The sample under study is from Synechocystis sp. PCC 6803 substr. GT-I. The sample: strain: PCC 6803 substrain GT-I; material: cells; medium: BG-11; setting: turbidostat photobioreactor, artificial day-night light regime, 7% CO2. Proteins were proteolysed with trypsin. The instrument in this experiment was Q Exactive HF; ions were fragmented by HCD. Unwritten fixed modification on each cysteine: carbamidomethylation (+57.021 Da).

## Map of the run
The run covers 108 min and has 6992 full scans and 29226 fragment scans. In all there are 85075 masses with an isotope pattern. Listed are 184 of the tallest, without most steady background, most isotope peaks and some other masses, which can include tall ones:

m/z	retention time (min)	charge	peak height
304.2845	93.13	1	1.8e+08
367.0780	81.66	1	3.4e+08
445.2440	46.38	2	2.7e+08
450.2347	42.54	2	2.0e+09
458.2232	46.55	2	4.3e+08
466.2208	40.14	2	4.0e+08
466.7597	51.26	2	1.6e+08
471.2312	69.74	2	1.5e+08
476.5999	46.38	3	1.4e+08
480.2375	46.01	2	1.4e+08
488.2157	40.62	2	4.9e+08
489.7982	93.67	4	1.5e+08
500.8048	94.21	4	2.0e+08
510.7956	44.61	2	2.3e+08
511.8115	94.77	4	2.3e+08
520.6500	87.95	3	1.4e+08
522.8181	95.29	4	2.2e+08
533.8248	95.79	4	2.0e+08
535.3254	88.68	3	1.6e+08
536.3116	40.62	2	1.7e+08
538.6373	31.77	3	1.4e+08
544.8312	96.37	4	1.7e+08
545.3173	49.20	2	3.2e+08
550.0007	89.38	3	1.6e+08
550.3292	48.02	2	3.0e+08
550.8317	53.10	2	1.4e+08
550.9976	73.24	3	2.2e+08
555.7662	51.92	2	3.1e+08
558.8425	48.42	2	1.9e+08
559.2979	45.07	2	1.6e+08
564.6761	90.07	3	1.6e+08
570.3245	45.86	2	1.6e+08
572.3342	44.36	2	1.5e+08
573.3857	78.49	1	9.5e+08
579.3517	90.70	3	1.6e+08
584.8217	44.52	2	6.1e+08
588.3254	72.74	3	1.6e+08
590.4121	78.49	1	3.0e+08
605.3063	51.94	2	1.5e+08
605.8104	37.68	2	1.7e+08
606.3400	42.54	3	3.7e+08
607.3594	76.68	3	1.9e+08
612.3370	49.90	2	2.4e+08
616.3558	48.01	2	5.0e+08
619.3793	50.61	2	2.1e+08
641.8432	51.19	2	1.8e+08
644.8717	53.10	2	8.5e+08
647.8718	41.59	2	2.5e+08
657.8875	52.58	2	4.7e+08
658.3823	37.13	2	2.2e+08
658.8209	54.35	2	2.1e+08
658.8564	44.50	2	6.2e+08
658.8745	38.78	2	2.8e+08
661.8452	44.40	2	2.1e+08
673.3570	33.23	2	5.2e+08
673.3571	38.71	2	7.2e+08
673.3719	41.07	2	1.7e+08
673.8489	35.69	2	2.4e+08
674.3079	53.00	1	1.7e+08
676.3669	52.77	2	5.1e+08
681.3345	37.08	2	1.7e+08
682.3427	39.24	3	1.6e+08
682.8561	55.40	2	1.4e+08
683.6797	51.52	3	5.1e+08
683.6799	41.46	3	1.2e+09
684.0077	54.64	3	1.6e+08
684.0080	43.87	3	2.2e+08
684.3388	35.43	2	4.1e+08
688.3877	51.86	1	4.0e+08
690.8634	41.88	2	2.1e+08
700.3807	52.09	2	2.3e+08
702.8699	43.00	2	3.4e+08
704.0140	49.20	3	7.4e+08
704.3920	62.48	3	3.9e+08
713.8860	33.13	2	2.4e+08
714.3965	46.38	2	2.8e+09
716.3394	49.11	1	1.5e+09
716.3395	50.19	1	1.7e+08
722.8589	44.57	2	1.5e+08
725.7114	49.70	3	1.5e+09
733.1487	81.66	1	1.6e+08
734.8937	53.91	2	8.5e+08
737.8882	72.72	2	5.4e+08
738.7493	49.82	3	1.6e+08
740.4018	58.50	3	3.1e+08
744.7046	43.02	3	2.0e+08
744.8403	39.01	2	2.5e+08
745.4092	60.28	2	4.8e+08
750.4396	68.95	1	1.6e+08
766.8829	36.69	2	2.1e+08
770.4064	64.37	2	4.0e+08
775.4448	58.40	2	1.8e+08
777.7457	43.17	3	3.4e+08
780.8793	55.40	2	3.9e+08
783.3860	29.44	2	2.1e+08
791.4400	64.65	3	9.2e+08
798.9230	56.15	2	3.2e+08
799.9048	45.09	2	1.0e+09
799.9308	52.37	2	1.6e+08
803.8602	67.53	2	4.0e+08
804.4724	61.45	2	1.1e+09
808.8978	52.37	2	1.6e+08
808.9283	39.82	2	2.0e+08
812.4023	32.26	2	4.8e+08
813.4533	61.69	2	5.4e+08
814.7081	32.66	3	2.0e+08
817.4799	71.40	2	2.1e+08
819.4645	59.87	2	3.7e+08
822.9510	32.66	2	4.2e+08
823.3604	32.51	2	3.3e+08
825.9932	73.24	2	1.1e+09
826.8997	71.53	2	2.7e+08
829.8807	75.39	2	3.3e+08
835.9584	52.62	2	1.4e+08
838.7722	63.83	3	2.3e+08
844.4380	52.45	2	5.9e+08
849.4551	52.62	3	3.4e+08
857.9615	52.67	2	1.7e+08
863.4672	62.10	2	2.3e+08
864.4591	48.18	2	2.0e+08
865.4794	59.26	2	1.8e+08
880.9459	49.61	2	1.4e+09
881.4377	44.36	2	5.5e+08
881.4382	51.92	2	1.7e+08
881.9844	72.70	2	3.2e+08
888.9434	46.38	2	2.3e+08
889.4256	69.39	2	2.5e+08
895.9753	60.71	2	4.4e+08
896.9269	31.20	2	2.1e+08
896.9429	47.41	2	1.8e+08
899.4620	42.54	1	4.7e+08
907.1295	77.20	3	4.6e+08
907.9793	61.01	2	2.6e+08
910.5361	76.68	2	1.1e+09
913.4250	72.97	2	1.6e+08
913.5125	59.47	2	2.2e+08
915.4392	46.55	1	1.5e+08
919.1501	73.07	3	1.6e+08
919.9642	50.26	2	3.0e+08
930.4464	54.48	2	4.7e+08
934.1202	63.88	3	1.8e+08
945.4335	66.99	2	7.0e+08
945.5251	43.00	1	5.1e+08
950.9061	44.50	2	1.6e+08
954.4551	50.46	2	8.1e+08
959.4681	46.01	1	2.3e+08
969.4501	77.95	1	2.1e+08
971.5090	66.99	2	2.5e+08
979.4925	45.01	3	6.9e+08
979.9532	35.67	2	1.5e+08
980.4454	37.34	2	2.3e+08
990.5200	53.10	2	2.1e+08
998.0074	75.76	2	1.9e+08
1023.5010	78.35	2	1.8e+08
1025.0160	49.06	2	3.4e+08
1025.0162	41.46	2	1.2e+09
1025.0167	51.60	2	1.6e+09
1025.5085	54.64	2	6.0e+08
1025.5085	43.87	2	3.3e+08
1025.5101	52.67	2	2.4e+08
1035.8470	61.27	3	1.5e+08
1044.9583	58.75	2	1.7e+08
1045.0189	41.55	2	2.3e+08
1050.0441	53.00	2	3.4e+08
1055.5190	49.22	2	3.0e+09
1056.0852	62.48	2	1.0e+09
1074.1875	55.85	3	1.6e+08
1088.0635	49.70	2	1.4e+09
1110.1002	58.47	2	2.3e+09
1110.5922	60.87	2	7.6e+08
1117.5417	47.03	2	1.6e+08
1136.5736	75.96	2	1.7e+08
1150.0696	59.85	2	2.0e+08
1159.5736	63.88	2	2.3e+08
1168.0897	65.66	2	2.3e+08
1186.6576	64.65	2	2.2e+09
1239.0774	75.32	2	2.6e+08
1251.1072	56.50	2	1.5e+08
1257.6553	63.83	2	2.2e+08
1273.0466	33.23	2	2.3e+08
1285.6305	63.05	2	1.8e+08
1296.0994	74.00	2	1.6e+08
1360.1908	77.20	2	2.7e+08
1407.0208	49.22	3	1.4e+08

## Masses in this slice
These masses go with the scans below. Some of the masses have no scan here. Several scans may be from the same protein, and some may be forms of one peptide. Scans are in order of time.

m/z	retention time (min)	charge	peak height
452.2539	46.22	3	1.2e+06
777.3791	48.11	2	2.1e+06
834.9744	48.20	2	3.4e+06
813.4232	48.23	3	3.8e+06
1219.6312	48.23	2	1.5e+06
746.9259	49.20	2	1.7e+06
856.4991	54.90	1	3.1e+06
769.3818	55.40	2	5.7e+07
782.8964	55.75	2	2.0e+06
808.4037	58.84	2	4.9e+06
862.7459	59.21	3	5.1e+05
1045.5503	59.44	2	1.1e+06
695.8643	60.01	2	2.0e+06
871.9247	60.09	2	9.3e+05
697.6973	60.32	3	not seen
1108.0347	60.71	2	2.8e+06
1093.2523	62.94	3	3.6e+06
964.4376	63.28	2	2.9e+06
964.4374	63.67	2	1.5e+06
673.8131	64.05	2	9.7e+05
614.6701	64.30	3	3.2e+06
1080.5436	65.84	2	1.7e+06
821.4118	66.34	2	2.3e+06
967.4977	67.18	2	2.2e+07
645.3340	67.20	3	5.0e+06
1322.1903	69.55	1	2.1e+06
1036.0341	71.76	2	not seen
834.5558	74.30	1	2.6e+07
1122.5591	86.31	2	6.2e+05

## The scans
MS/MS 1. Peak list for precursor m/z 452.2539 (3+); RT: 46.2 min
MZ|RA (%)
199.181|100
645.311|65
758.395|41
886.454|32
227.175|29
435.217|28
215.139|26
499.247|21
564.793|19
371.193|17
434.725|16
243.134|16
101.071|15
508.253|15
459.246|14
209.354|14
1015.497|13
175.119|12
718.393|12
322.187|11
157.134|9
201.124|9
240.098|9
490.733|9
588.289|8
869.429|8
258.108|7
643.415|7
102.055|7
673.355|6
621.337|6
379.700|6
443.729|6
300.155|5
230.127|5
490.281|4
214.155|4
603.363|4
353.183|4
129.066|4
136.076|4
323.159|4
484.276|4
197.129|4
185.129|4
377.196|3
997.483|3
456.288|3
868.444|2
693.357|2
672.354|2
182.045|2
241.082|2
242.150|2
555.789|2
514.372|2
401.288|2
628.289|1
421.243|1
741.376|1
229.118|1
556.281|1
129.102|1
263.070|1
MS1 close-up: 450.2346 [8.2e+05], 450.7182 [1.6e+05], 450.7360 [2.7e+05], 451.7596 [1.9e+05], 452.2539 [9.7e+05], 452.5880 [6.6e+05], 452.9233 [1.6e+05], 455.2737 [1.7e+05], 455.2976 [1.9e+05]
Peaks accounted for:
101.071 imm. Q
102.055 imm. E
175.119 y1
199.181 a2
214.155 int. QL-28
215.139 int. LE-28
227.175 b2
230.127 y3^2
240.098 int. EQ-18
242.150 int. QL
243.134 int. LE
258.108 int. EQ
300.155 int. LGE
322.187 y2
323.159 y5^2
353.183 int. LEQ-18
371.193 int. LEQ
379.700 y6^2
434.725 y7-18^2
435.217 y7-17^2
443.729 y7^2
459.246 y3
484.276 int. LLEQ
499.247 y8-18^2
508.253 y8^2
555.789 y9-18^2
556.281 y9-17^2
564.793 y9^2
588.289 y4
621.337 y10^2
628.289 y5-17
645.311 y5
758.395 y6
868.444 y7-18
869.429 y7-17
886.454 y7
997.483 y8-18
1015.497 y8
Call: LLLEQLGEHFR, 0.99
Source protein: Sll1305 protein (sll1305, P73598)

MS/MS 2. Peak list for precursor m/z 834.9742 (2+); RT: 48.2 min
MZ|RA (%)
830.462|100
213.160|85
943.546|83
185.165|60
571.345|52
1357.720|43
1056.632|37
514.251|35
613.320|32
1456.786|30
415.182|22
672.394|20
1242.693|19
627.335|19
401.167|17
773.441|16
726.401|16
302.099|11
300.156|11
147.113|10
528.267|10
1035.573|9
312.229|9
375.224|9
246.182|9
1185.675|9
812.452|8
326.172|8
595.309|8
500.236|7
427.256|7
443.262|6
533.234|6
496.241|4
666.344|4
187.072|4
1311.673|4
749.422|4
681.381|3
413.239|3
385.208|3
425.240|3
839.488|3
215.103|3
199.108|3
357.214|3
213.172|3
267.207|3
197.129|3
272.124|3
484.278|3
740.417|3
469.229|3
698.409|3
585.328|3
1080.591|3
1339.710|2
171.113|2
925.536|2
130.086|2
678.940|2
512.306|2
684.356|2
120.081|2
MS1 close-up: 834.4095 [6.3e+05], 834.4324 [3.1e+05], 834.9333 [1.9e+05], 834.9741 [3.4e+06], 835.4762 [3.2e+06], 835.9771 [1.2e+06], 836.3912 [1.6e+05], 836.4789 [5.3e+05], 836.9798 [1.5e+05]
Peaks accounted for:
130.086 y1-17
147.113 y1
171.113 int. IG
185.165 a2
187.072 int. GE
197.129 int. PV
199.108 int. TP
213.160 b2
215.103 int. VD
246.182 y2
272.124 int. VDG
300.156 int. GEI
302.099 int. DGE
312.229 b3
326.172 int. PVE
357.214 y3-18
375.224 y3
401.167 int. VDGE
413.239 int. GEII
415.182 int. DGEI
425.240 int. PVEV
427.256 b4
484.278 b5
571.345 y5
585.328 a6
595.309 b6-18
613.320 b6
672.394 y6
698.409 a7
726.401 b7
773.441 y7
812.452 y8-18
830.462 y8
839.488 b8
925.536 y9-18
943.546 y9
1056.632 y10
1080.591 b11-18
1185.675 y11
1242.693 y12
1339.710 y13-18
1357.720 y13
1456.786 y14
Call: IVVDGEIIGTTPVEVK, 0.99
Source protein: Uncharacterized protein sll0036 (sll0036, Q55452)

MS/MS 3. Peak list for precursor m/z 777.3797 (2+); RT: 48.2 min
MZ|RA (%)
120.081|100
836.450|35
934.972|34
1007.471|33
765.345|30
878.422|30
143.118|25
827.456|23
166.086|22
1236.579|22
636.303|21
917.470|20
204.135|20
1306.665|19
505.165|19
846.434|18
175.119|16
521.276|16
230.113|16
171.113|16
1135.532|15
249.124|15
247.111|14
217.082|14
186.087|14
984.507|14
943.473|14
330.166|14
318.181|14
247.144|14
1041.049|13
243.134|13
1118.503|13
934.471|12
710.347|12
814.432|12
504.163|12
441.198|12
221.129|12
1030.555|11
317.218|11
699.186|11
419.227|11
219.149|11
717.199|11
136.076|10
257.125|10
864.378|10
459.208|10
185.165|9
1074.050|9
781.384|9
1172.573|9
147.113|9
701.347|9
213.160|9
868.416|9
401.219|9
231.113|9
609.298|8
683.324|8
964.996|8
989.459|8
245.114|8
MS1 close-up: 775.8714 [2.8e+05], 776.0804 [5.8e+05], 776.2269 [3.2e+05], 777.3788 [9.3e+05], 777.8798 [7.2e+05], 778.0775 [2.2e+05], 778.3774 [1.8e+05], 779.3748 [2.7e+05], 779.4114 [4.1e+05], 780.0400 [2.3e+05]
Peaks accounted for:
120.081 imm. F
143.118 a2
147.113 y1
171.113 b2
204.135 y2
221.129 int. FT-28
230.113 int. TQ
231.113 int. FT-18
243.134 int. EL
249.124 int. FT
317.218 y3
318.181 b3
401.219 b4-18
419.227 b4
521.276 y5
636.303 y6
683.324 y12-18^2
701.347 y7-64
765.345 y7
814.432 y8-64
878.422 y8
943.473 y9-64
989.459 y9-18
1007.471 y9
1118.503 y10-17
1135.532 y10
1172.573 y11-64
1236.579 y11
Call: GLFTQELEDGM(ox)LGK, 0.99
Source protein: Porphobilinogen deaminase (hemC, P73660)

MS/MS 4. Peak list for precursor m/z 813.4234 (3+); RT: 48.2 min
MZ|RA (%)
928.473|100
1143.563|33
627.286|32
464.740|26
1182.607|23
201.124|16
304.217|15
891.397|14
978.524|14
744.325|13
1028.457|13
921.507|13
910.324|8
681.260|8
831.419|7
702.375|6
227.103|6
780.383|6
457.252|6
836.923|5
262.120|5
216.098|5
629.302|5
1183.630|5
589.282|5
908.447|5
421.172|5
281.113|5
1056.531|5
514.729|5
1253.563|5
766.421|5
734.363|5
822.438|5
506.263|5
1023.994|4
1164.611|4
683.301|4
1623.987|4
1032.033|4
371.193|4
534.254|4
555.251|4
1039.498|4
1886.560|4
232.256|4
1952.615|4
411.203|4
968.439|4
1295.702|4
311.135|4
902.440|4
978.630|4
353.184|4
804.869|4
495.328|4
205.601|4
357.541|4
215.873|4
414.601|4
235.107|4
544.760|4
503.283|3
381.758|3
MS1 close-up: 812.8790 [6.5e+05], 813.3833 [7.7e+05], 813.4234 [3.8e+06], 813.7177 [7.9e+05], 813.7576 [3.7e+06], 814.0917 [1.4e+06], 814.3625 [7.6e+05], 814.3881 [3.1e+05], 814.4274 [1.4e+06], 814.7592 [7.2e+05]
Peaks accounted for:
201.124 int. VT
216.098 int. SQ
227.103 int. PE
262.120 int. GFG
464.740 y8^2
503.283 y4
683.301 int. PEQAEQ
702.375 y6
822.438 b8
831.419 y7
921.507 b9
928.473 y8
978.524 b10
1039.498 y9-17
1056.531 y9
1143.563 y10
1164.611 b12-18
1182.607 b12
1295.702 b13
Call: (pyro)-QVTDKPIGVGFGISQPEQAEQVK, 0.90
Source protein: Tryptophan synthase alpha chain (trpA, P77960)

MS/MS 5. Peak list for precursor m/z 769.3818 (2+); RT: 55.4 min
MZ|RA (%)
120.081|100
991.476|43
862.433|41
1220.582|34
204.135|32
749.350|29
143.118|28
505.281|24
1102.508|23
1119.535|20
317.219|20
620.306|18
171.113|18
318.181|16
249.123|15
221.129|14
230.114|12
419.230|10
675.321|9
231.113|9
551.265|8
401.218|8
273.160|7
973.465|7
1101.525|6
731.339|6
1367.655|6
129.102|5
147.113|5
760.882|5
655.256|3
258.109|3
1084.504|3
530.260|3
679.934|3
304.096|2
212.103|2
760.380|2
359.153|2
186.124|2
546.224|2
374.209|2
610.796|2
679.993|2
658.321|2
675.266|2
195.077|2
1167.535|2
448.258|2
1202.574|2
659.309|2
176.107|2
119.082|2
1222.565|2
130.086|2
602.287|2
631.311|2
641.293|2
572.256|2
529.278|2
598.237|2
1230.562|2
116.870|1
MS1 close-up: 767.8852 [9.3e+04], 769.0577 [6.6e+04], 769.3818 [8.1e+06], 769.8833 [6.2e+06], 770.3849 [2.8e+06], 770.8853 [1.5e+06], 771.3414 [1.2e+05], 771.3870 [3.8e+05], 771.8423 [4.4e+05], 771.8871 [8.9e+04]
Compared with scan 3, this peptide measures about 16.00 Da lighter. The peaks in common include scan 3's b2, b3, b4, y1, y2 and y3. Moved by the same mass: that scan's y5 to 505.281, y6 to 620.306, y7 to 749.350, y8 to 862.433, y9 to 991.476.
Peaks accounted for:
120.081 imm. F
129.102 y1-18
130.086 y1-17
143.118 a2
147.113 y1
171.113 b2
186.124 y2-18
204.135 y2
212.103 int. TQ-18
221.129 int. FT-28
230.114 int. TQ
231.113 int. FT-18
249.123 int. FT
258.109 int. QE
304.096 int. DGM
317.219 y3
318.181 b3
359.153 int. TQE
401.218 b4-18
419.230 b4
448.258 y4
505.281 y5
529.278 b5-18
530.260 b5-17
551.265 y10-18^2
610.796 y11^2
620.306 y6
658.321 b6-18
659.309 b6-17
675.321 y12-18^2
731.339 y7-18
749.350 y7
760.380 precursor-18^2
862.433 y8
973.465 y9-18
991.476 y9
1101.525 y10-18
1102.508 y10-17
1119.535 y10
1202.574 y11-18
1220.582 y11
1367.655 y12
Call: GLFTQELEDGMLGK, 0.99
Source protein: Porphobilinogen deaminase (hemC, P73660)

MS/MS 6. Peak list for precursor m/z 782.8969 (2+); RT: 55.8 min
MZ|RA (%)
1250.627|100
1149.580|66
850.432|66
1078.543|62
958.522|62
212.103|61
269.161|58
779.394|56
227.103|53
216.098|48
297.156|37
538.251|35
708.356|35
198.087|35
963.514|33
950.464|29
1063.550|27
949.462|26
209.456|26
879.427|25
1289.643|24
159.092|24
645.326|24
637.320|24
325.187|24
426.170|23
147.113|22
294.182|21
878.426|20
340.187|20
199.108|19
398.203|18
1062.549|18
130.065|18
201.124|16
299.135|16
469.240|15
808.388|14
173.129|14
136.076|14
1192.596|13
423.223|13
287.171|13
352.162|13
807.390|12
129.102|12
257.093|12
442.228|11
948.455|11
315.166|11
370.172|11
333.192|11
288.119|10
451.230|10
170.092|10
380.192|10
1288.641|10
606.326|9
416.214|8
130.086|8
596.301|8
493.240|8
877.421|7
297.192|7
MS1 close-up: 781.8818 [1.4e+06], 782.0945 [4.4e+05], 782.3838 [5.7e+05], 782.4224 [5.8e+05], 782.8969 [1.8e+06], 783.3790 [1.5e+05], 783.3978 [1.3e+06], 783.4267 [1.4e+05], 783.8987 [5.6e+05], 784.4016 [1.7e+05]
Peaks accounted for:
129.102 y1-18
130.086 y1-17
147.113 y1
173.129 int. TV-28
198.087 b3-18
201.124 int. TV
216.098 b3
287.171 a4
288.119 int. TAD
294.182 y2
297.156 b4-18
315.166 b4
398.203 b5-18
416.214 b5
423.223 y3
469.240 b6-18
538.251 y4
637.320 y5
708.356 y6
779.394 y7
850.432 y8
963.514 y9
1078.543 y10
1149.580 y11
1250.627 y12
Call: GGTVTADLAAAVN(deam)EFK, 0.99
Source protein: Large ribosomal subunit protein uL1 (rplA, P36236)

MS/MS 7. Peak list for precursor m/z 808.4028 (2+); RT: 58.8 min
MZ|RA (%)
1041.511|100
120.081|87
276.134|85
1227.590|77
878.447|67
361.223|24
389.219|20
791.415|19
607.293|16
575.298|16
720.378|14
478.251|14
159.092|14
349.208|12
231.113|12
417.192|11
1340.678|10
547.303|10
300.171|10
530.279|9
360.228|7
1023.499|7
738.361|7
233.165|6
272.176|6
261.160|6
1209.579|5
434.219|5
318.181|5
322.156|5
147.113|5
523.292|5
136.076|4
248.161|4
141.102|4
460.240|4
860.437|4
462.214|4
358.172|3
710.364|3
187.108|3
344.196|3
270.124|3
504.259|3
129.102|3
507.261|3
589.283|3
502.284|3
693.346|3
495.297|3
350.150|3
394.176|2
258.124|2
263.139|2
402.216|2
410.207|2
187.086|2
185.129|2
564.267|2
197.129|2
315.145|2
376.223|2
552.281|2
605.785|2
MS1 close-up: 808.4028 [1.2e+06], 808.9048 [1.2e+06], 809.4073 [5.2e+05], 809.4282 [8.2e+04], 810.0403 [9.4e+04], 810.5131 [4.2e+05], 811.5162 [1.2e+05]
Peaks accounted for:
120.081 imm. F
129.102 y1-18
136.076 imm. Y
147.113 y1
159.092 imm. W
185.129 int. AL
233.165 int. FL-28
248.161 y2
258.124 b3-18
261.160 int. FL
272.176 int. LW-28
276.134 b3
300.171 int. LW
318.181 int. GFL
322.156 int. WY-28
349.208 y3
350.150 int. WY
361.223 a4
389.219 b4
460.240 y4-18
478.251 y4
504.259 int. GFLW
547.303 a5
575.298 b5
589.283 y5-18
605.785 y10-17^2
607.293 y5
710.364 a6
720.378 y6
738.361 b6
791.415 y7
860.437 y8-18
878.447 y8
1023.499 y9-18
1041.511 y9
1209.579 y10-18
1227.590 y10
1340.678 y11
Call: AGFLWYSALEETTK, 0.99
Source protein: Sll1305 protein (sll1305, P73598)

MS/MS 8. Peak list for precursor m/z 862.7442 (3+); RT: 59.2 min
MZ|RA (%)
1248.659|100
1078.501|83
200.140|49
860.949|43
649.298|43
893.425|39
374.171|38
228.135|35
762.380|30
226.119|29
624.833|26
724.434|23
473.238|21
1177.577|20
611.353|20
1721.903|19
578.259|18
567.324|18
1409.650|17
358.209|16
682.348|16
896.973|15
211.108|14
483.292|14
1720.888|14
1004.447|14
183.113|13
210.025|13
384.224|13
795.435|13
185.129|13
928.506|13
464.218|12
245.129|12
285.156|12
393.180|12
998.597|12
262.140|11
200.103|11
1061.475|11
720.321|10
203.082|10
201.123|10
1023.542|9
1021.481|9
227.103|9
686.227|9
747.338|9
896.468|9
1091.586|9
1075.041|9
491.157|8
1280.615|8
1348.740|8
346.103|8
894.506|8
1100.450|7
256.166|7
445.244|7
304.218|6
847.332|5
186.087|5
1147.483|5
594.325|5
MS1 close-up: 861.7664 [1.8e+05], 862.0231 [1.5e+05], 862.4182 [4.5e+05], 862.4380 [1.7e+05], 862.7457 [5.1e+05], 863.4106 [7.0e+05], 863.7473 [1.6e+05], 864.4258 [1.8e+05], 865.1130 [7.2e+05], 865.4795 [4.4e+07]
Peaks accounted for: nothing assigned
Call: no reliable match

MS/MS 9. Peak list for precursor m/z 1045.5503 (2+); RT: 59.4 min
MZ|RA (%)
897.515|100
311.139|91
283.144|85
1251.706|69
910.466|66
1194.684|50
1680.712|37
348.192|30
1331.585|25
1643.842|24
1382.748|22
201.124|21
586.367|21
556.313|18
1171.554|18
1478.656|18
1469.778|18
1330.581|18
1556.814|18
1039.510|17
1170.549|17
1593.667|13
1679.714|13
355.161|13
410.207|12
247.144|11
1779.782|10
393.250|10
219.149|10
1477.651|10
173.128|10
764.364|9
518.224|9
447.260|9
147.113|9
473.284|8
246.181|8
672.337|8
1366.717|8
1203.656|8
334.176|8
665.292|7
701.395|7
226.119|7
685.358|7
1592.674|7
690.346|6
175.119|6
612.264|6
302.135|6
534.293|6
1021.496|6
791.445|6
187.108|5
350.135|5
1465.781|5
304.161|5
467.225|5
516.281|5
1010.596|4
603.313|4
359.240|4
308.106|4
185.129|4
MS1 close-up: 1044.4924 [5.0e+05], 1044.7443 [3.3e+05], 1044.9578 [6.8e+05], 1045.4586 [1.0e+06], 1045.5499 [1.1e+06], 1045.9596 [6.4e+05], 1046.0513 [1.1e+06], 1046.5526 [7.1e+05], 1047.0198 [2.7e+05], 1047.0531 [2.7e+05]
Peaks accounted for:
173.128 a2
175.119 y1
185.129 int. AL
187.108 int. VS
201.124 b2
219.149 int. VF-28
247.144 int. VF
334.176 int. FVS
348.192 b3
359.240 y3
447.260 b4
473.284 y4
516.281 b5-18
534.293 b5
586.367 y5
603.313 b6-18
690.346 b7-18
701.395 y6
897.515 y8
1010.596 y9
1194.684 y11
1251.706 y12
1382.748 y13
1469.778 y14
1556.814 y15
1643.842 y16
Call: TVFVSSSMGPSIPVDINALR, 0.99
Source protein: Large ribosomal subunit protein uL1 (rplA, P36236)
Probable co-eluting peptide: YFVSDFCMEPQEYFVK [z=2] - y1 147.113, y2 246.181, b2 311.139, y3 393.250, b3 410.207, y4 556.313, b5 612.264, y5 685.358, y7 910.466, y8 1039.510, y9 1170.549, y10 1330.581, y11 1477.651, y12 1592.674, y13 1679.714

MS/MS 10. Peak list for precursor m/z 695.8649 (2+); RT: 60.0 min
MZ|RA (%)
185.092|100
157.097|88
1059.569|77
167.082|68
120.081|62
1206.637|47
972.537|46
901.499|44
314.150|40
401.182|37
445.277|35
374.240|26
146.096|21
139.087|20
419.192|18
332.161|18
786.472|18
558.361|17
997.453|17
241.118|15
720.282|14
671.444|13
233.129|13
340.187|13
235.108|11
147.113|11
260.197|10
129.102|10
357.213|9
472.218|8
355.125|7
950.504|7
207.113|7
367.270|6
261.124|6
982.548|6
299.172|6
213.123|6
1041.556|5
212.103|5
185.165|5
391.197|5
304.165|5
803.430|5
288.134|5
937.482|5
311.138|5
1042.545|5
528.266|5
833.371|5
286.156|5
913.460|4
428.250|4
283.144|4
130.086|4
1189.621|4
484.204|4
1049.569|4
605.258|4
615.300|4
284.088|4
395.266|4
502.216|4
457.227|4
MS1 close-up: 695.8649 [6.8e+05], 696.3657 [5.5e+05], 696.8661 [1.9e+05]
Peaks accounted for:
120.081 imm. F
129.102 y1-18
130.086 y1-17
147.113 y1
157.097 a2
167.082 b2-18
185.092 b2
207.113 int. SF-28
235.108 int. SF
260.197 y2
299.172 int. LAN
304.165 a3
314.150 b3-18
332.161 b3
357.213 y3-17
374.240 y3
391.197 a4
401.182 b4-18
419.192 b4
428.250 y4-17
445.277 y4
457.227 int. DDLL
472.218 b5-18
558.361 y5
605.258 b6
671.444 y6
720.282 b7
786.472 y7
833.371 b8
901.499 y8
972.537 y9
1041.556 y10-18
1042.545 y10-17
1059.569 y10
1189.621 y11-17
1206.637 y11
Call: (+26)-ASFSADDLLANLK, 0.90
Source protein: Large ribosomal subunit protein uL1 (rplA, P36236)

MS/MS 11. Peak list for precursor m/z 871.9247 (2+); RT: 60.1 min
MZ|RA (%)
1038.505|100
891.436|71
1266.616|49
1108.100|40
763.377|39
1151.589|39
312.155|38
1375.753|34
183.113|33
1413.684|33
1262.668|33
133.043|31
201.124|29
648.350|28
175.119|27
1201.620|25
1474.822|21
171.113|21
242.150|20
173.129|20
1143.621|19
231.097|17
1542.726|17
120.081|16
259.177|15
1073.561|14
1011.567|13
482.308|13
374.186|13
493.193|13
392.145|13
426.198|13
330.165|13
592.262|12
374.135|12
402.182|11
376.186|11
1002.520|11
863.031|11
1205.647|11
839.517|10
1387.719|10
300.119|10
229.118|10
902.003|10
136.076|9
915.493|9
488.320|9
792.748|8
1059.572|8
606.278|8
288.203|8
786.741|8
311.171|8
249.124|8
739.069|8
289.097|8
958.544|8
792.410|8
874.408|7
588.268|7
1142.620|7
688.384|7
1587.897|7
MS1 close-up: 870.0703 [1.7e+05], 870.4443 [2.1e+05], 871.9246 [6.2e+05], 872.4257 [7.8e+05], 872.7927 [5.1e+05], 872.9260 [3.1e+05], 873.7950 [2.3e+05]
Peaks accounted for:
120.081 imm. F
133.043 imm. C(cam)
173.129 a2
175.119 y1
183.113 b2-18
201.124 b2
231.097 int. TE
288.203 y2
312.155 b3-18
330.165 b3
374.135 int. EFD-18
376.186 int. FDL
392.145 int. EFD
488.320 y4
493.193 int. TEFD
592.262 b5
648.350 y5
763.377 y6
874.408 y7-17
891.436 y7
1038.505 y8
1151.589 y9
1266.616 y10
1413.684 y11
1542.726 y12
Call: VTEFDLFQDCSLIR, 0.99
Source protein: Slr1815 protein (slr1815, P73700)
Probable co-eluting peptide: DLQSVQASLENALAER [z=2] - b2 229.118, y8 915.493, y9 1002.520, y10 1073.561, y11 1201.620, y13 1387.719

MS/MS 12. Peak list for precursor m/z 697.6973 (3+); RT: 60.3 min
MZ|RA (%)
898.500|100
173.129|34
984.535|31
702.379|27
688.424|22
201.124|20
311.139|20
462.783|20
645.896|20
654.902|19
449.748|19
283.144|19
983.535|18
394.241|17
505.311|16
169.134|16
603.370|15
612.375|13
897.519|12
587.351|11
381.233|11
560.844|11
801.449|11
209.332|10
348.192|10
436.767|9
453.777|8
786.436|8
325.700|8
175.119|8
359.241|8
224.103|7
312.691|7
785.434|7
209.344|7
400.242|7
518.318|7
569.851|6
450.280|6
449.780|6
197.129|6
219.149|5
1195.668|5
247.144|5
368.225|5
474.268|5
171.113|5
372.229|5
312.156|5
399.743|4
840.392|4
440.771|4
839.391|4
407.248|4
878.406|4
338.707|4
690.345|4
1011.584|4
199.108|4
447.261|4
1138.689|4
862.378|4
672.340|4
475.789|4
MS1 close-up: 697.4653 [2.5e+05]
Against scan 9, the neutral mass is about 0.98 Da heavier. Shared peaks include scan 9's b2, b3, b4, y1 and y3. Moved by the same mass: that scan's y4 to 474.268, y5 to 587.351, y6 to 702.379, y8 to 898.500, y9 to 1011.584.
Peaks accounted for:
173.129 a2
175.119 y1
201.124 b2
312.156 int. PVD
348.192 b3
359.241 y3
447.261 b4
474.268 y4
587.351 y5
690.345 b7-18
702.379 y6
801.449 y7
839.391 b8
840.392 b8 M+1
878.406 b9-18
898.500 y8
1011.584 y9
1195.668 y11
Call: TVFVSSSMGPSIPVDIN(deam)ALR, 0.99
Source protein: Large ribosomal subunit protein uL1 (rplA, P36236)

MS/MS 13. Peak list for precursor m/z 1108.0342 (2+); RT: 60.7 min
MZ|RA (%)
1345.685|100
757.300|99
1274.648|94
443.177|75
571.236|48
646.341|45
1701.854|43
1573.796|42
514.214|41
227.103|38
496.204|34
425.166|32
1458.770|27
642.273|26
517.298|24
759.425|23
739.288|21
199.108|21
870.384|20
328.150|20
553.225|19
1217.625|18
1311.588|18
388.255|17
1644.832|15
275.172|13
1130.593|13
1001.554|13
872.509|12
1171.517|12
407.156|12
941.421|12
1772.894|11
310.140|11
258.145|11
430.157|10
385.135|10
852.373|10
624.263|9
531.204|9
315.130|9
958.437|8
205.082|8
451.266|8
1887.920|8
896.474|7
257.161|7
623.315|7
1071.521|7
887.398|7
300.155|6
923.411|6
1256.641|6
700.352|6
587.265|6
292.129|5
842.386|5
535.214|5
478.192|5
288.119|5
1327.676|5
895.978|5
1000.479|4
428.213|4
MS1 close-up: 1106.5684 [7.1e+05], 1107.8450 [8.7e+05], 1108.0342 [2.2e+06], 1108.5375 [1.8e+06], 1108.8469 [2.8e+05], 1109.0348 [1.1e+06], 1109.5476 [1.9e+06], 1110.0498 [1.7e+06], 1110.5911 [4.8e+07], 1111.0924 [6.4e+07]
Peaks accounted for:
199.108 a2
227.103 b2
257.161 y2-18
258.145 y2-17
275.172 y2
288.119 int. ATD
300.155 a3
310.140 b3-18
315.130 int. DAGA
328.150 b3
388.255 y3
425.166 b4-18
443.177 b4
496.204 b5-18
514.214 b5
517.298 y4
553.225 b6-18
571.236 b6
624.263 b7-18
642.273 b7
646.341 y5
739.288 b8-18
757.300 b8
759.425 y6
842.386 a9
852.373 b9-18
870.384 b9
872.509 y7
923.411 b10-18
941.421 b10
1001.554 y8
1130.593 y9
1217.625 y10
1256.641 y11-18
1274.648 y11
1327.676 y12-18
1345.685 y12
1458.770 y13
1573.796 y14
1644.832 y15
1701.854 y16
1772.894 y17
1887.920 y18
Call: (+26)-EATDAGADIAGSEELIEEIQK, 0.85; something unlisted, 0.15
Source protein: Large ribosomal subunit protein uL1 (rplA, P36236)

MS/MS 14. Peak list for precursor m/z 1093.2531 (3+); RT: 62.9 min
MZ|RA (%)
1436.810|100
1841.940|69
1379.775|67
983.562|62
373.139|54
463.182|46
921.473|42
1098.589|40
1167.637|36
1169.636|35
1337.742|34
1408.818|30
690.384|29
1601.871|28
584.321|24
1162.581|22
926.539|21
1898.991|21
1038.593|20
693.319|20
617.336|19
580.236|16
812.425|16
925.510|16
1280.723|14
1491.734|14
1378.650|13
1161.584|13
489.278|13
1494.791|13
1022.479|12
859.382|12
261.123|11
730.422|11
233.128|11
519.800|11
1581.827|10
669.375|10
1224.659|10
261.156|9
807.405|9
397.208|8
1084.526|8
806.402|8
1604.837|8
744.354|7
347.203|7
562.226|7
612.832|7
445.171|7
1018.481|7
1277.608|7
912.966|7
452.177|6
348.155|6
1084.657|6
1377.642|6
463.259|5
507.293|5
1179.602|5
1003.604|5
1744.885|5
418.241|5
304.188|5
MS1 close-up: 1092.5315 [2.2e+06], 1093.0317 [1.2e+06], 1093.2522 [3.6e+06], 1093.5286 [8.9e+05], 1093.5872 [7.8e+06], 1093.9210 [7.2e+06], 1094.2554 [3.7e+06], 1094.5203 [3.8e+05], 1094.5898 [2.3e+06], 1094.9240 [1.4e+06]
Peaks accounted for:
233.128 int. PY-28
261.123 int. PY
347.203 y3
348.155 int. PYS
397.208 int. DPLA
418.241 y4
463.182 int. PYSD
463.259 b9^2
489.278 y5
519.800 b10^2
584.321 b11^2
617.336 y6
669.375 b13^2
690.384 y14^2
730.422 y7
812.425 b8
912.966 y18-17^2
921.473 y18^2
925.510 b9
926.539 y9
983.562 y10
1038.593 b10
1098.589 y11
1167.637 b11
1169.636 y12
1224.659 y24-18^2
1280.723 b12
1337.742 b13
1379.775 y14
1408.818 a14
1436.810 b14
1494.791 y15
1581.827 y16
1744.885 y17
1841.940 y18
1898.991 b18
Call: ILDRAGADLIELGVPYSDPLADGPVIQAAATR, 0.99
Source protein: Tryptophan synthase alpha chain (trpA, P77960)

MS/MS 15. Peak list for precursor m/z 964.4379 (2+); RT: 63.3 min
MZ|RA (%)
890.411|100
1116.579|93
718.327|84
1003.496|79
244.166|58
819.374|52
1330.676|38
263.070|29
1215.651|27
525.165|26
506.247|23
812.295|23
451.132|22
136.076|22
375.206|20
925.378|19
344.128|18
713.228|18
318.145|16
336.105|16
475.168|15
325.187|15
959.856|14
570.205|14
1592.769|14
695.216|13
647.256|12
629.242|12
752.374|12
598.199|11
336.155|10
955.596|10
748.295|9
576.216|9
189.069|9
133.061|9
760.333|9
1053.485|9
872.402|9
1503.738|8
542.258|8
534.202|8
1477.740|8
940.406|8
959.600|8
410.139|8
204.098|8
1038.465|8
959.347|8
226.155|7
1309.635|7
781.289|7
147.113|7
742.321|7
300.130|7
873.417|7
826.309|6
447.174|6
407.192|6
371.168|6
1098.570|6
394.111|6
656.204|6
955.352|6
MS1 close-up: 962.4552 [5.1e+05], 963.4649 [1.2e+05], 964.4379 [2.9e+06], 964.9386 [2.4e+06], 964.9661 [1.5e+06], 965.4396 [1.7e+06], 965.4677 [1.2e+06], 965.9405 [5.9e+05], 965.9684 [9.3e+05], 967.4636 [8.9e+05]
Peaks accounted for:
147.113 y1
189.069 b2
226.155 y2-18
244.166 y2
263.070 int. M(ox)D
336.105 b3
344.128 int. PDM
375.206 y3
394.111 int. MM(ox)D
410.139 int. M(ox)DF
451.132 b4
475.168 int. PDMM
506.247 y4
525.165 int. M(ox)DFD
534.202 b5-64
570.205 a5
598.199 b5
695.216 b6-18
713.228 b6
718.327 y6
748.295 b7-64
812.295 b7
819.374 y7
872.402 y8-18
890.411 y8
925.378 b8
1003.496 y9
1038.465 b9
1098.570 y10-18
1116.579 y10
1215.651 y11
1330.676 y12
1477.740 y13
1592.769 y14
Call: GMM(ox)DFDVLIATPDMMPK, 0.95
Source protein: Large ribosomal subunit protein uL1 (rplA, P36236)

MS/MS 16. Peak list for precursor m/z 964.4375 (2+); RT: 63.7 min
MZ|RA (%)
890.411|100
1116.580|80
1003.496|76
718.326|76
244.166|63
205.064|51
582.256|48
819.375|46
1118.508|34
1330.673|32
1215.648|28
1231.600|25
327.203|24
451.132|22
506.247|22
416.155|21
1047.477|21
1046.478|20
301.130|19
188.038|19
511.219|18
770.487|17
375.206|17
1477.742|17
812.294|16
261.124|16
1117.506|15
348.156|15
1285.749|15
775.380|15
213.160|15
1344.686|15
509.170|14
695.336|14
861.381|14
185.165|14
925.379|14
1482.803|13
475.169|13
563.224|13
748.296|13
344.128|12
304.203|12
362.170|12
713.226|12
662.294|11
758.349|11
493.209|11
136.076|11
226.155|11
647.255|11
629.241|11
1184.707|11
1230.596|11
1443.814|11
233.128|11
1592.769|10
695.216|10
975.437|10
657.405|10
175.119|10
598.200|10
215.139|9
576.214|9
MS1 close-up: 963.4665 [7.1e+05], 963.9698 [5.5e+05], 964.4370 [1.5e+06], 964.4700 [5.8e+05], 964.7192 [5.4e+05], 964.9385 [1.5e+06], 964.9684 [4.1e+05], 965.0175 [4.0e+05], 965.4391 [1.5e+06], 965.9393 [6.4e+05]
Same precursor as scan 15 and at about the same time. A modification may sit on another residue here, which would move the fragments between the two sites. The peaks in common include that scan's y7, y8, y9, y10, y11, y12, y13 and y14.
Peaks accounted for:
185.165 int. VL-28
205.064 b2
213.160 int. VL
226.155 y2-18
244.166 y2
344.128 int. PDM
362.170 int. FDV
375.206 y3
451.132 b4
475.169 int. PDMM
506.247 y4
509.170 int. MDFD
598.200 b5
695.216 b6-18
713.226 b6
718.326 y6
748.296 b7-64
812.294 b7
819.375 y7
861.381 b8-64
890.411 y8
925.379 b8
1003.496 y9
1116.580 y10
1215.648 y11
1330.673 y12
1477.742 y13
1592.769 y14
Call: GM(ox)MDFDVLIATPDMMPK, 0.98
Source protein: Large ribosomal subunit protein uL1 (rplA, P36236)

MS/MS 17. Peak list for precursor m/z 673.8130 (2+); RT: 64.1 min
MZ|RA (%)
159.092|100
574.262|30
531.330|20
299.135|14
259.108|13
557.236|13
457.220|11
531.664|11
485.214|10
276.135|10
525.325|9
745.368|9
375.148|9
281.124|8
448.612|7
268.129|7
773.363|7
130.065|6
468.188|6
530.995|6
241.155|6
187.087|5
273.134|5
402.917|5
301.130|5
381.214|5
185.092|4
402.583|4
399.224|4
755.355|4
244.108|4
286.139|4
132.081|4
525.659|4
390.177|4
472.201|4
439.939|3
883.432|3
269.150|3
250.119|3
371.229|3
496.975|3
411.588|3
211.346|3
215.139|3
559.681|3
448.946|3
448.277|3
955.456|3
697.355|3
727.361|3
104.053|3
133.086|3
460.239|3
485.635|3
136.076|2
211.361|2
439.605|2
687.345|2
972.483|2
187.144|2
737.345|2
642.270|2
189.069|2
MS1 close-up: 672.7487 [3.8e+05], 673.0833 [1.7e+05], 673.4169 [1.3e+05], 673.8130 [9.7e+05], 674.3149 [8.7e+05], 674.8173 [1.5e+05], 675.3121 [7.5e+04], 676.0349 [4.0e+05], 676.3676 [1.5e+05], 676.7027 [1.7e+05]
Peaks accounted for:
104.053 imm. M
159.092 imm. W
185.092 int. PS
187.144 int. TL-28
189.069 b2
215.139 int. TL
244.108 int. GW
268.129 int. PST-18
273.134 int. NW-28
276.135 y2
281.124 int. PSN-18
286.139 int. PST
299.135 int. PSN
301.130 int. NW
375.148 b3
390.177 y3
399.224 int. PSTL
472.201 b4
485.214 int. PSNW
557.236 y5-17
574.262 y5
642.270 b6-18
687.345 y6
745.368 a7
755.355 b7-18
773.363 b7
955.456 y9-17
972.483 y9
Call: MGWPSTLPSNWA, 0.99
Source protein: Ferric uptake regulation protein (fur, P74739)

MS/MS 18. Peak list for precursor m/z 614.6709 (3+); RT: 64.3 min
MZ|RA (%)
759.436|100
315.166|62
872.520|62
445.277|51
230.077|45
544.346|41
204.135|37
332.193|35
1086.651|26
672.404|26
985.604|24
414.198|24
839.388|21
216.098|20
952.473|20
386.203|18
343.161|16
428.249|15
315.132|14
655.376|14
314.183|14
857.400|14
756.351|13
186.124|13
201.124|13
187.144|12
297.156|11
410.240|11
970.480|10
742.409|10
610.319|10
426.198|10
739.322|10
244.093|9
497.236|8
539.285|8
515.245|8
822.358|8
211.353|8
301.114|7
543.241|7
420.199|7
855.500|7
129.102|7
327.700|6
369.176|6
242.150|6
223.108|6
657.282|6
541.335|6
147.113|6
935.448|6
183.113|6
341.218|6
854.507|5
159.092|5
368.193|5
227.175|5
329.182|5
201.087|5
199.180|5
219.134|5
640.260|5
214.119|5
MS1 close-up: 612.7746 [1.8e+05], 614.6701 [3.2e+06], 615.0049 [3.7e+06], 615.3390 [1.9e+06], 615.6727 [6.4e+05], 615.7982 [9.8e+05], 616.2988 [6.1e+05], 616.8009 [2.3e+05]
Peaks accounted for:
129.102 y1-18
147.113 y1
183.113 int. VT-18
186.124 y2-18
199.180 int. IL-28
201.087 int. AE
201.124 int. VT
204.135 y2
214.119 int. NV
216.098 int. SQ
227.175 int. IL
230.077 b3
242.150 int. LQ
244.093 int. EN
314.183 y3-18
315.132 int. AEN
315.166 y3-17
329.182 int. LSQ
332.193 y3
341.218 int. QVL
343.161 b4
386.203 a5
414.198 b5
428.249 y4-17
445.277 y4
515.245 a6
543.241 b6
544.346 y5
640.260 b7-17
655.376 y6-17
657.282 b7
672.404 y6
739.322 b8-17
742.409 y7-17
756.351 b8
759.436 y7
839.388 b9-18
854.507 y8-18
855.500 y8-17
857.400 b9
872.520 y8
952.473 b10-18
970.480 b10
985.604 y9
1086.651 y10
Call: GGDLAENVTILSQVLQGK, 0.99
Source protein: Anthranilate phosphoribosyltransferase (trpD, P73617)

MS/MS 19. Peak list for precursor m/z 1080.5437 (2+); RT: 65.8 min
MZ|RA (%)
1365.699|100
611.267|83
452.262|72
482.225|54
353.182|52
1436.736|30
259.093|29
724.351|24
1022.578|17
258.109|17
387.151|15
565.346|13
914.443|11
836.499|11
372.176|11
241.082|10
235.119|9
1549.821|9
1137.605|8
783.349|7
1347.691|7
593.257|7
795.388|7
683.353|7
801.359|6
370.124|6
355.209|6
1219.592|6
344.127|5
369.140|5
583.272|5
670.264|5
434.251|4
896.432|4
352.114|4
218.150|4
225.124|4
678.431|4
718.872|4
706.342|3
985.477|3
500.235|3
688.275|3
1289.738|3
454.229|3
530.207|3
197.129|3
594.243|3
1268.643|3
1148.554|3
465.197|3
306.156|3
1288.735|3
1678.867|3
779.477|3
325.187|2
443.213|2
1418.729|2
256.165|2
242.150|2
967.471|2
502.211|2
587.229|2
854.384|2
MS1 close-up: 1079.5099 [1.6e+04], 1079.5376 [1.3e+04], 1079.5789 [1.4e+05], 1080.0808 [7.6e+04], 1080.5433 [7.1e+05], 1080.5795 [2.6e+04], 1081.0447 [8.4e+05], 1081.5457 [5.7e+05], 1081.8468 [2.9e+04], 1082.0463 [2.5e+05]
Peaks accounted for:
197.129 a2
218.150 y2
225.124 b2
235.119 int. PH
241.082 int. EE-18
242.150 int. LQ
258.109 int. QE
259.093 int. EE
306.156 int. PHA
325.187 a3
344.127 int. PMD
353.182 b3
355.209 y3
369.140 int. QEE-18
372.176 int. EEL
387.151 int. QEE
434.251 y4-18
443.213 int. EELA
452.262 y4
454.229 a4
465.197 b4-17
482.225 b4
500.235 int. LQEE
530.207 int. PMDW
565.346 y5
583.272 a5
587.229 int. PMDWG
593.257 b5-18
594.243 b5-17
611.267 b5
678.431 y6
683.353 y12^2
688.275 int. PMDWGT
706.342 b6-18
718.872 y13^2
724.351 b6
779.477 y7
795.388 b7
836.499 y8
1022.578 y9
1137.605 y10
1268.643 y11
1347.691 y12-18
1365.699 y12
1418.729 y13-18
1436.736 y13
1549.821 y14
1678.867 y15
Call: (pyro)-QLQEELAPMDWGTIIPHAK, 0.99
Source protein: Ssr3000 protein (ssr3000, P72801)

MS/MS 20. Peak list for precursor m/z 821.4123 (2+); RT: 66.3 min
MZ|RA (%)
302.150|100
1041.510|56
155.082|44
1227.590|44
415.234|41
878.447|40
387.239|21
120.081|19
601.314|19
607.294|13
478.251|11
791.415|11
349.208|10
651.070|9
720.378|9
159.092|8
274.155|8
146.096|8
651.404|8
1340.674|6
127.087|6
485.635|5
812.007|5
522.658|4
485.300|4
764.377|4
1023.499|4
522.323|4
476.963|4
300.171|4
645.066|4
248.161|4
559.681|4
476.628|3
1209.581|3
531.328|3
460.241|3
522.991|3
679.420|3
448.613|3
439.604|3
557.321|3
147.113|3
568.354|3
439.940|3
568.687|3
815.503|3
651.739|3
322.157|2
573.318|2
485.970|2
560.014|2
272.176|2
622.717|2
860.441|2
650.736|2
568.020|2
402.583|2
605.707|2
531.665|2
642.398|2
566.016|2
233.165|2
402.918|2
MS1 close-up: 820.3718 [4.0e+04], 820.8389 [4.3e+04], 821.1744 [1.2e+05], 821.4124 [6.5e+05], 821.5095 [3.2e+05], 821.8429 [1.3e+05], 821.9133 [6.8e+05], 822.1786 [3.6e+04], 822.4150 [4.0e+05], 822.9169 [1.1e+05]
Compared with scan 7, the neutral mass is about 26.02 Da heavier. The peaks in common include that scan's y4, y5, y6, y7, y8, y9, y10 and y11. Moved by the same mass: that scan's b3 to 302.150, b4 to 415.234, b5 to 601.314, b6 to 764.377.
Peaks accounted for:
120.081 imm. F
127.087 a2
147.113 y1
155.082 b2
159.092 imm. W
248.161 y2
272.176 int. LW-28
274.155 a3
300.171 int. LW
302.150 b3
349.208 y3
387.239 a4
415.234 b4
460.241 y4-18
478.251 y4
573.318 a5
601.314 b5
607.294 y5
720.378 y6
764.377 b6
791.415 y7
860.441 y8-18
878.447 y8
1023.499 y9-18
1041.510 y9
1209.581 y10-18
1227.590 y10
1340.674 y11
Call: (+26)-AGFLWYSALEETTK, 0.90
Source protein: Sll1305 protein (sll1305, P73598)

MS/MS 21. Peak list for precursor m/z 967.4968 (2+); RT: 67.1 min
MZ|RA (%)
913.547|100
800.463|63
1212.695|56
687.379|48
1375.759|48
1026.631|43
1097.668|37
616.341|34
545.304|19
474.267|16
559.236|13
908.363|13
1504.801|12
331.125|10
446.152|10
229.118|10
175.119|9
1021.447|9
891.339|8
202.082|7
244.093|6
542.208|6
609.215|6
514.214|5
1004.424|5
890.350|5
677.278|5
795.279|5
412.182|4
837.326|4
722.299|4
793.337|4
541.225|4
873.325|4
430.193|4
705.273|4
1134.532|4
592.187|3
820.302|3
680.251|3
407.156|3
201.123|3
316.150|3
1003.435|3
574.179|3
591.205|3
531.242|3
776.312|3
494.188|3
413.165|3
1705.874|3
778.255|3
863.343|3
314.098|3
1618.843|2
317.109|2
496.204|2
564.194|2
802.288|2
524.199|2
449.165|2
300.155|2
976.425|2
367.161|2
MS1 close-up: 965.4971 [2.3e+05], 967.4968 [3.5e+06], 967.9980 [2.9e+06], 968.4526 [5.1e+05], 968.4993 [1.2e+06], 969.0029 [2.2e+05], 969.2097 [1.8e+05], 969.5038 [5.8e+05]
Peaks accounted for:
175.119 y1
201.123 a2
202.082 int. SN
229.118 b2
244.093 int. NE
300.155 int. DAI
316.150 b3
317.109 int. DSN
331.125 int. SNE
407.156 int. NEY
412.182 b4-18
413.165 b4-17
430.193 b4
446.152 int. DSNE
474.267 y4
494.188 int. SNEY
531.242 a5
541.225 b5-18
542.208 b5-17
545.304 y5
559.236 b5
616.341 y6
687.379 y7
705.273 b6-17
722.299 b6
800.463 y8
820.302 b7-17
837.326 b7
890.350 b8-18
891.339 b8-17
908.363 b8
913.547 y9
1003.435 b9-18
1004.424 b9-17
1021.447 b9
1026.631 y10
1097.668 y11
1134.532 b10
1212.695 y12
1375.759 y13
1504.801 y14
1618.843 y15
1705.874 y16
Call: LDSNEYDAIILAAAGLER, 0.99
Source protein: Porphobilinogen deaminase (hemC, P73660)

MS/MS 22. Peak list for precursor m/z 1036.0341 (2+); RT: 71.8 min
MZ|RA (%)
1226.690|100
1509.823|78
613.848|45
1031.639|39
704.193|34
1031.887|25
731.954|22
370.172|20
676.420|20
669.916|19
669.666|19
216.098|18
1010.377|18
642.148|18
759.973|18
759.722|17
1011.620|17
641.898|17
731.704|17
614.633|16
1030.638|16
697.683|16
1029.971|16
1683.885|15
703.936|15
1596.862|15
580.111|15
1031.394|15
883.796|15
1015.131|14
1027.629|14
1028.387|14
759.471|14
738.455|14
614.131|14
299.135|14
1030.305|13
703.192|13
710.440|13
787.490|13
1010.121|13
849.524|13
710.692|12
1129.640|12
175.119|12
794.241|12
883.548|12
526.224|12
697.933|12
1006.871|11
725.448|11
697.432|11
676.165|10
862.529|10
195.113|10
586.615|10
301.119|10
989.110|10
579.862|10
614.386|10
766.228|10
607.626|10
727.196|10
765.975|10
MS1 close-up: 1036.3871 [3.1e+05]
Peaks accounted for:
175.119 y1
216.098 b2
299.135 b3-18
370.172 b4-18
613.848 y10^2
1129.640 y9
1226.690 y10
1509.823 y12
1596.862 y13
1683.885 y14
Call: NTTASSPWPPFLQQLLDR, 0.90
Source protein: Anthranilate phosphoribosyltransferase (trpD, P73617)

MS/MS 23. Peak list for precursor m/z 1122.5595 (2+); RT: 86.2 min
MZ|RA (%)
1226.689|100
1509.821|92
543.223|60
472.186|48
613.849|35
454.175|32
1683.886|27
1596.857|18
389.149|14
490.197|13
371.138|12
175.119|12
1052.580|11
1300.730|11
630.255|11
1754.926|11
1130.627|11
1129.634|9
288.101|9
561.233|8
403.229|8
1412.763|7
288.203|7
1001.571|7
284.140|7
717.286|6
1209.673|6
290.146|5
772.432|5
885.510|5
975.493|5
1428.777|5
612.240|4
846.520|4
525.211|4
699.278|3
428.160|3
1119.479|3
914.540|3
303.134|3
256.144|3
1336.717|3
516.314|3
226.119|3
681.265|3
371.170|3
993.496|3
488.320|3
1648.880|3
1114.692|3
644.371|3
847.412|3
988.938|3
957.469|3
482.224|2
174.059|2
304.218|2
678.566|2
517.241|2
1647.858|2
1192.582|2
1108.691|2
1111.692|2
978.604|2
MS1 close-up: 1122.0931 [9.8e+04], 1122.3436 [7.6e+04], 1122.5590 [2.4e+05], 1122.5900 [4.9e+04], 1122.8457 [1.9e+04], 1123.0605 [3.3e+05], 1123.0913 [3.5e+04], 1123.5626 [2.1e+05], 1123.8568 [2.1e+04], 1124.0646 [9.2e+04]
Relative to scan 22, this peptide measures about 173.05 Da heavier. Shared peaks include scan 22's y1, y9, y10, y10^2, y12, y13 and y14. Shifted by that mass: scan 22's b2 to 389.149 (b3 here).
Peaks accounted for:
174.059 b1
175.119 y1
256.144 int. PW-28
284.140 int. PW
288.101 b2
290.146 y2
371.138 b3-18
371.170 int. SPW
389.149 b3
403.229 y3
472.186 b4-18
490.197 b4
516.314 y4
543.223 b5-18
561.233 b5
613.849 y10^2
630.255 b6-18
644.371 y5
717.286 b7-18
772.432 y6
885.510 y7
1129.634 y9
1209.673 y10-17
1226.689 y10
1412.763 y11
1509.821 y12
1596.857 y13
1683.886 y14
1754.926 y15
Call: (ac)-MNTTASSPWPPFLQQLLDR, 0.99
Source protein: Anthranilate phosphoribosyltransferase (trpD, P73617)

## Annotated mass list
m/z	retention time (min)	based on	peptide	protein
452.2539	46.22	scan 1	LLLEQLGEHFR	Sll1305 protein (P73598)
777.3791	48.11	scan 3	GLFTQELEDGM(ox)LGK	hemC
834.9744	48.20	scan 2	IVVDGEIIGTTPVEVK	sll0036
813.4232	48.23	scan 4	(pyro)-QVTDKPIGVGFGISQPEQAEQVK	trpA
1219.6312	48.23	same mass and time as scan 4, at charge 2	(pyro)-QVTDKPIGVGFGISQPEQAEQVK	trpA
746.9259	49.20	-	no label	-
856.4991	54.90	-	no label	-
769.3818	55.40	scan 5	GLFTQELEDGMLGK	hemC
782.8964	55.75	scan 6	GGTVTADLAAAVN(deam)EFK	rplA
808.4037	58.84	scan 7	AGFLWYSALEETTK	Sll1305 protein (P73598)
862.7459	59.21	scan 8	no label	-
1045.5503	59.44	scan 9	TVFVSSSMGPSIPVDINALR	rplA
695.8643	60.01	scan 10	(+26)-ASFSADDLLANLK	rplA
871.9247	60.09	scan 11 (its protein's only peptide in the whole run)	VTEFDLFQDCSLIR	Slr1815 protein (P73700) (rests on one peptide)
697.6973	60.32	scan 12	TVFVSSSMGPSIPVDIN(deam)ALR	rplA
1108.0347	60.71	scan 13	(+26)-EATDAGADIAGSEELIEEIQK	rplA
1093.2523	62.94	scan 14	ILDRAGADLIELGVPYSDPLADGPVIQAAATR	trpA
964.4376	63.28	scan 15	GMM(ox)DFDVLIATPDMMPK	rplA
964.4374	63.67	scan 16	GM(ox)MDFDVLIATPDMMPK	rplA
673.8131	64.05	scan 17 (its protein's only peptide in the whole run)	MGWPSTLPSNWA	fur (rests on one peptide)
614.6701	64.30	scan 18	GGDLAENVTILSQVLQGK	trpD
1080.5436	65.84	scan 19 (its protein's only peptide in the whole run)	(pyro)-QLQEELAPMDWGTIIPHAK	Ssr3000 protein (P72801) (rests on one peptide)
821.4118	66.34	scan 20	(+26)-AGFLWYSALEETTK	Sll1305 protein (P73598)
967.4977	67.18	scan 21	LDSNEYDAIILAAAGLER	hemC
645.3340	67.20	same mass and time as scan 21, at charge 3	LDSNEYDAIILAAAGLER	hemC
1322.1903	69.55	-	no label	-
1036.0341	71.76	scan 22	NTTASSPWPPFLQQLLDR	trpD
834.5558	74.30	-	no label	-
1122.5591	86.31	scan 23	(ac)-MNTTASSPWPPFLQQLLDR	trpD

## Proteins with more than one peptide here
- Scans 1, 7 and 20: 2 peptides of Sll1305 protein (sll1305, P73598). These scans cover residues 52-62 and 210-223 of its 295 residues.
- Scans 3, 5 and 21: 2 peptides of Porphobilinogen deaminase (hemC, P73660). These scans cover residues 64-77 and 166-183 of its 320 residues.
- Scans 4 and 14: 2 peptides of Tryptophan synthase alpha chain (trpA, P77960). These scans cover residues 39-70 and 201-223 of its 264 residues.
- Scans 6, 9, 10, 12, 13, 15 and 16: 5 peptides of Large ribosomal subunit protein uL1 (rplA, P36236). These scans cover residues 87-124, 143-158, 179-191 and 212-231 of its 238 residues.
- Scans 18, 22 and 23: 3 peptides of Anthranilate phosphoribosyltransferase (trpD, P73617). These scans cover residues 1-19 and 274-291 of its 348 residues.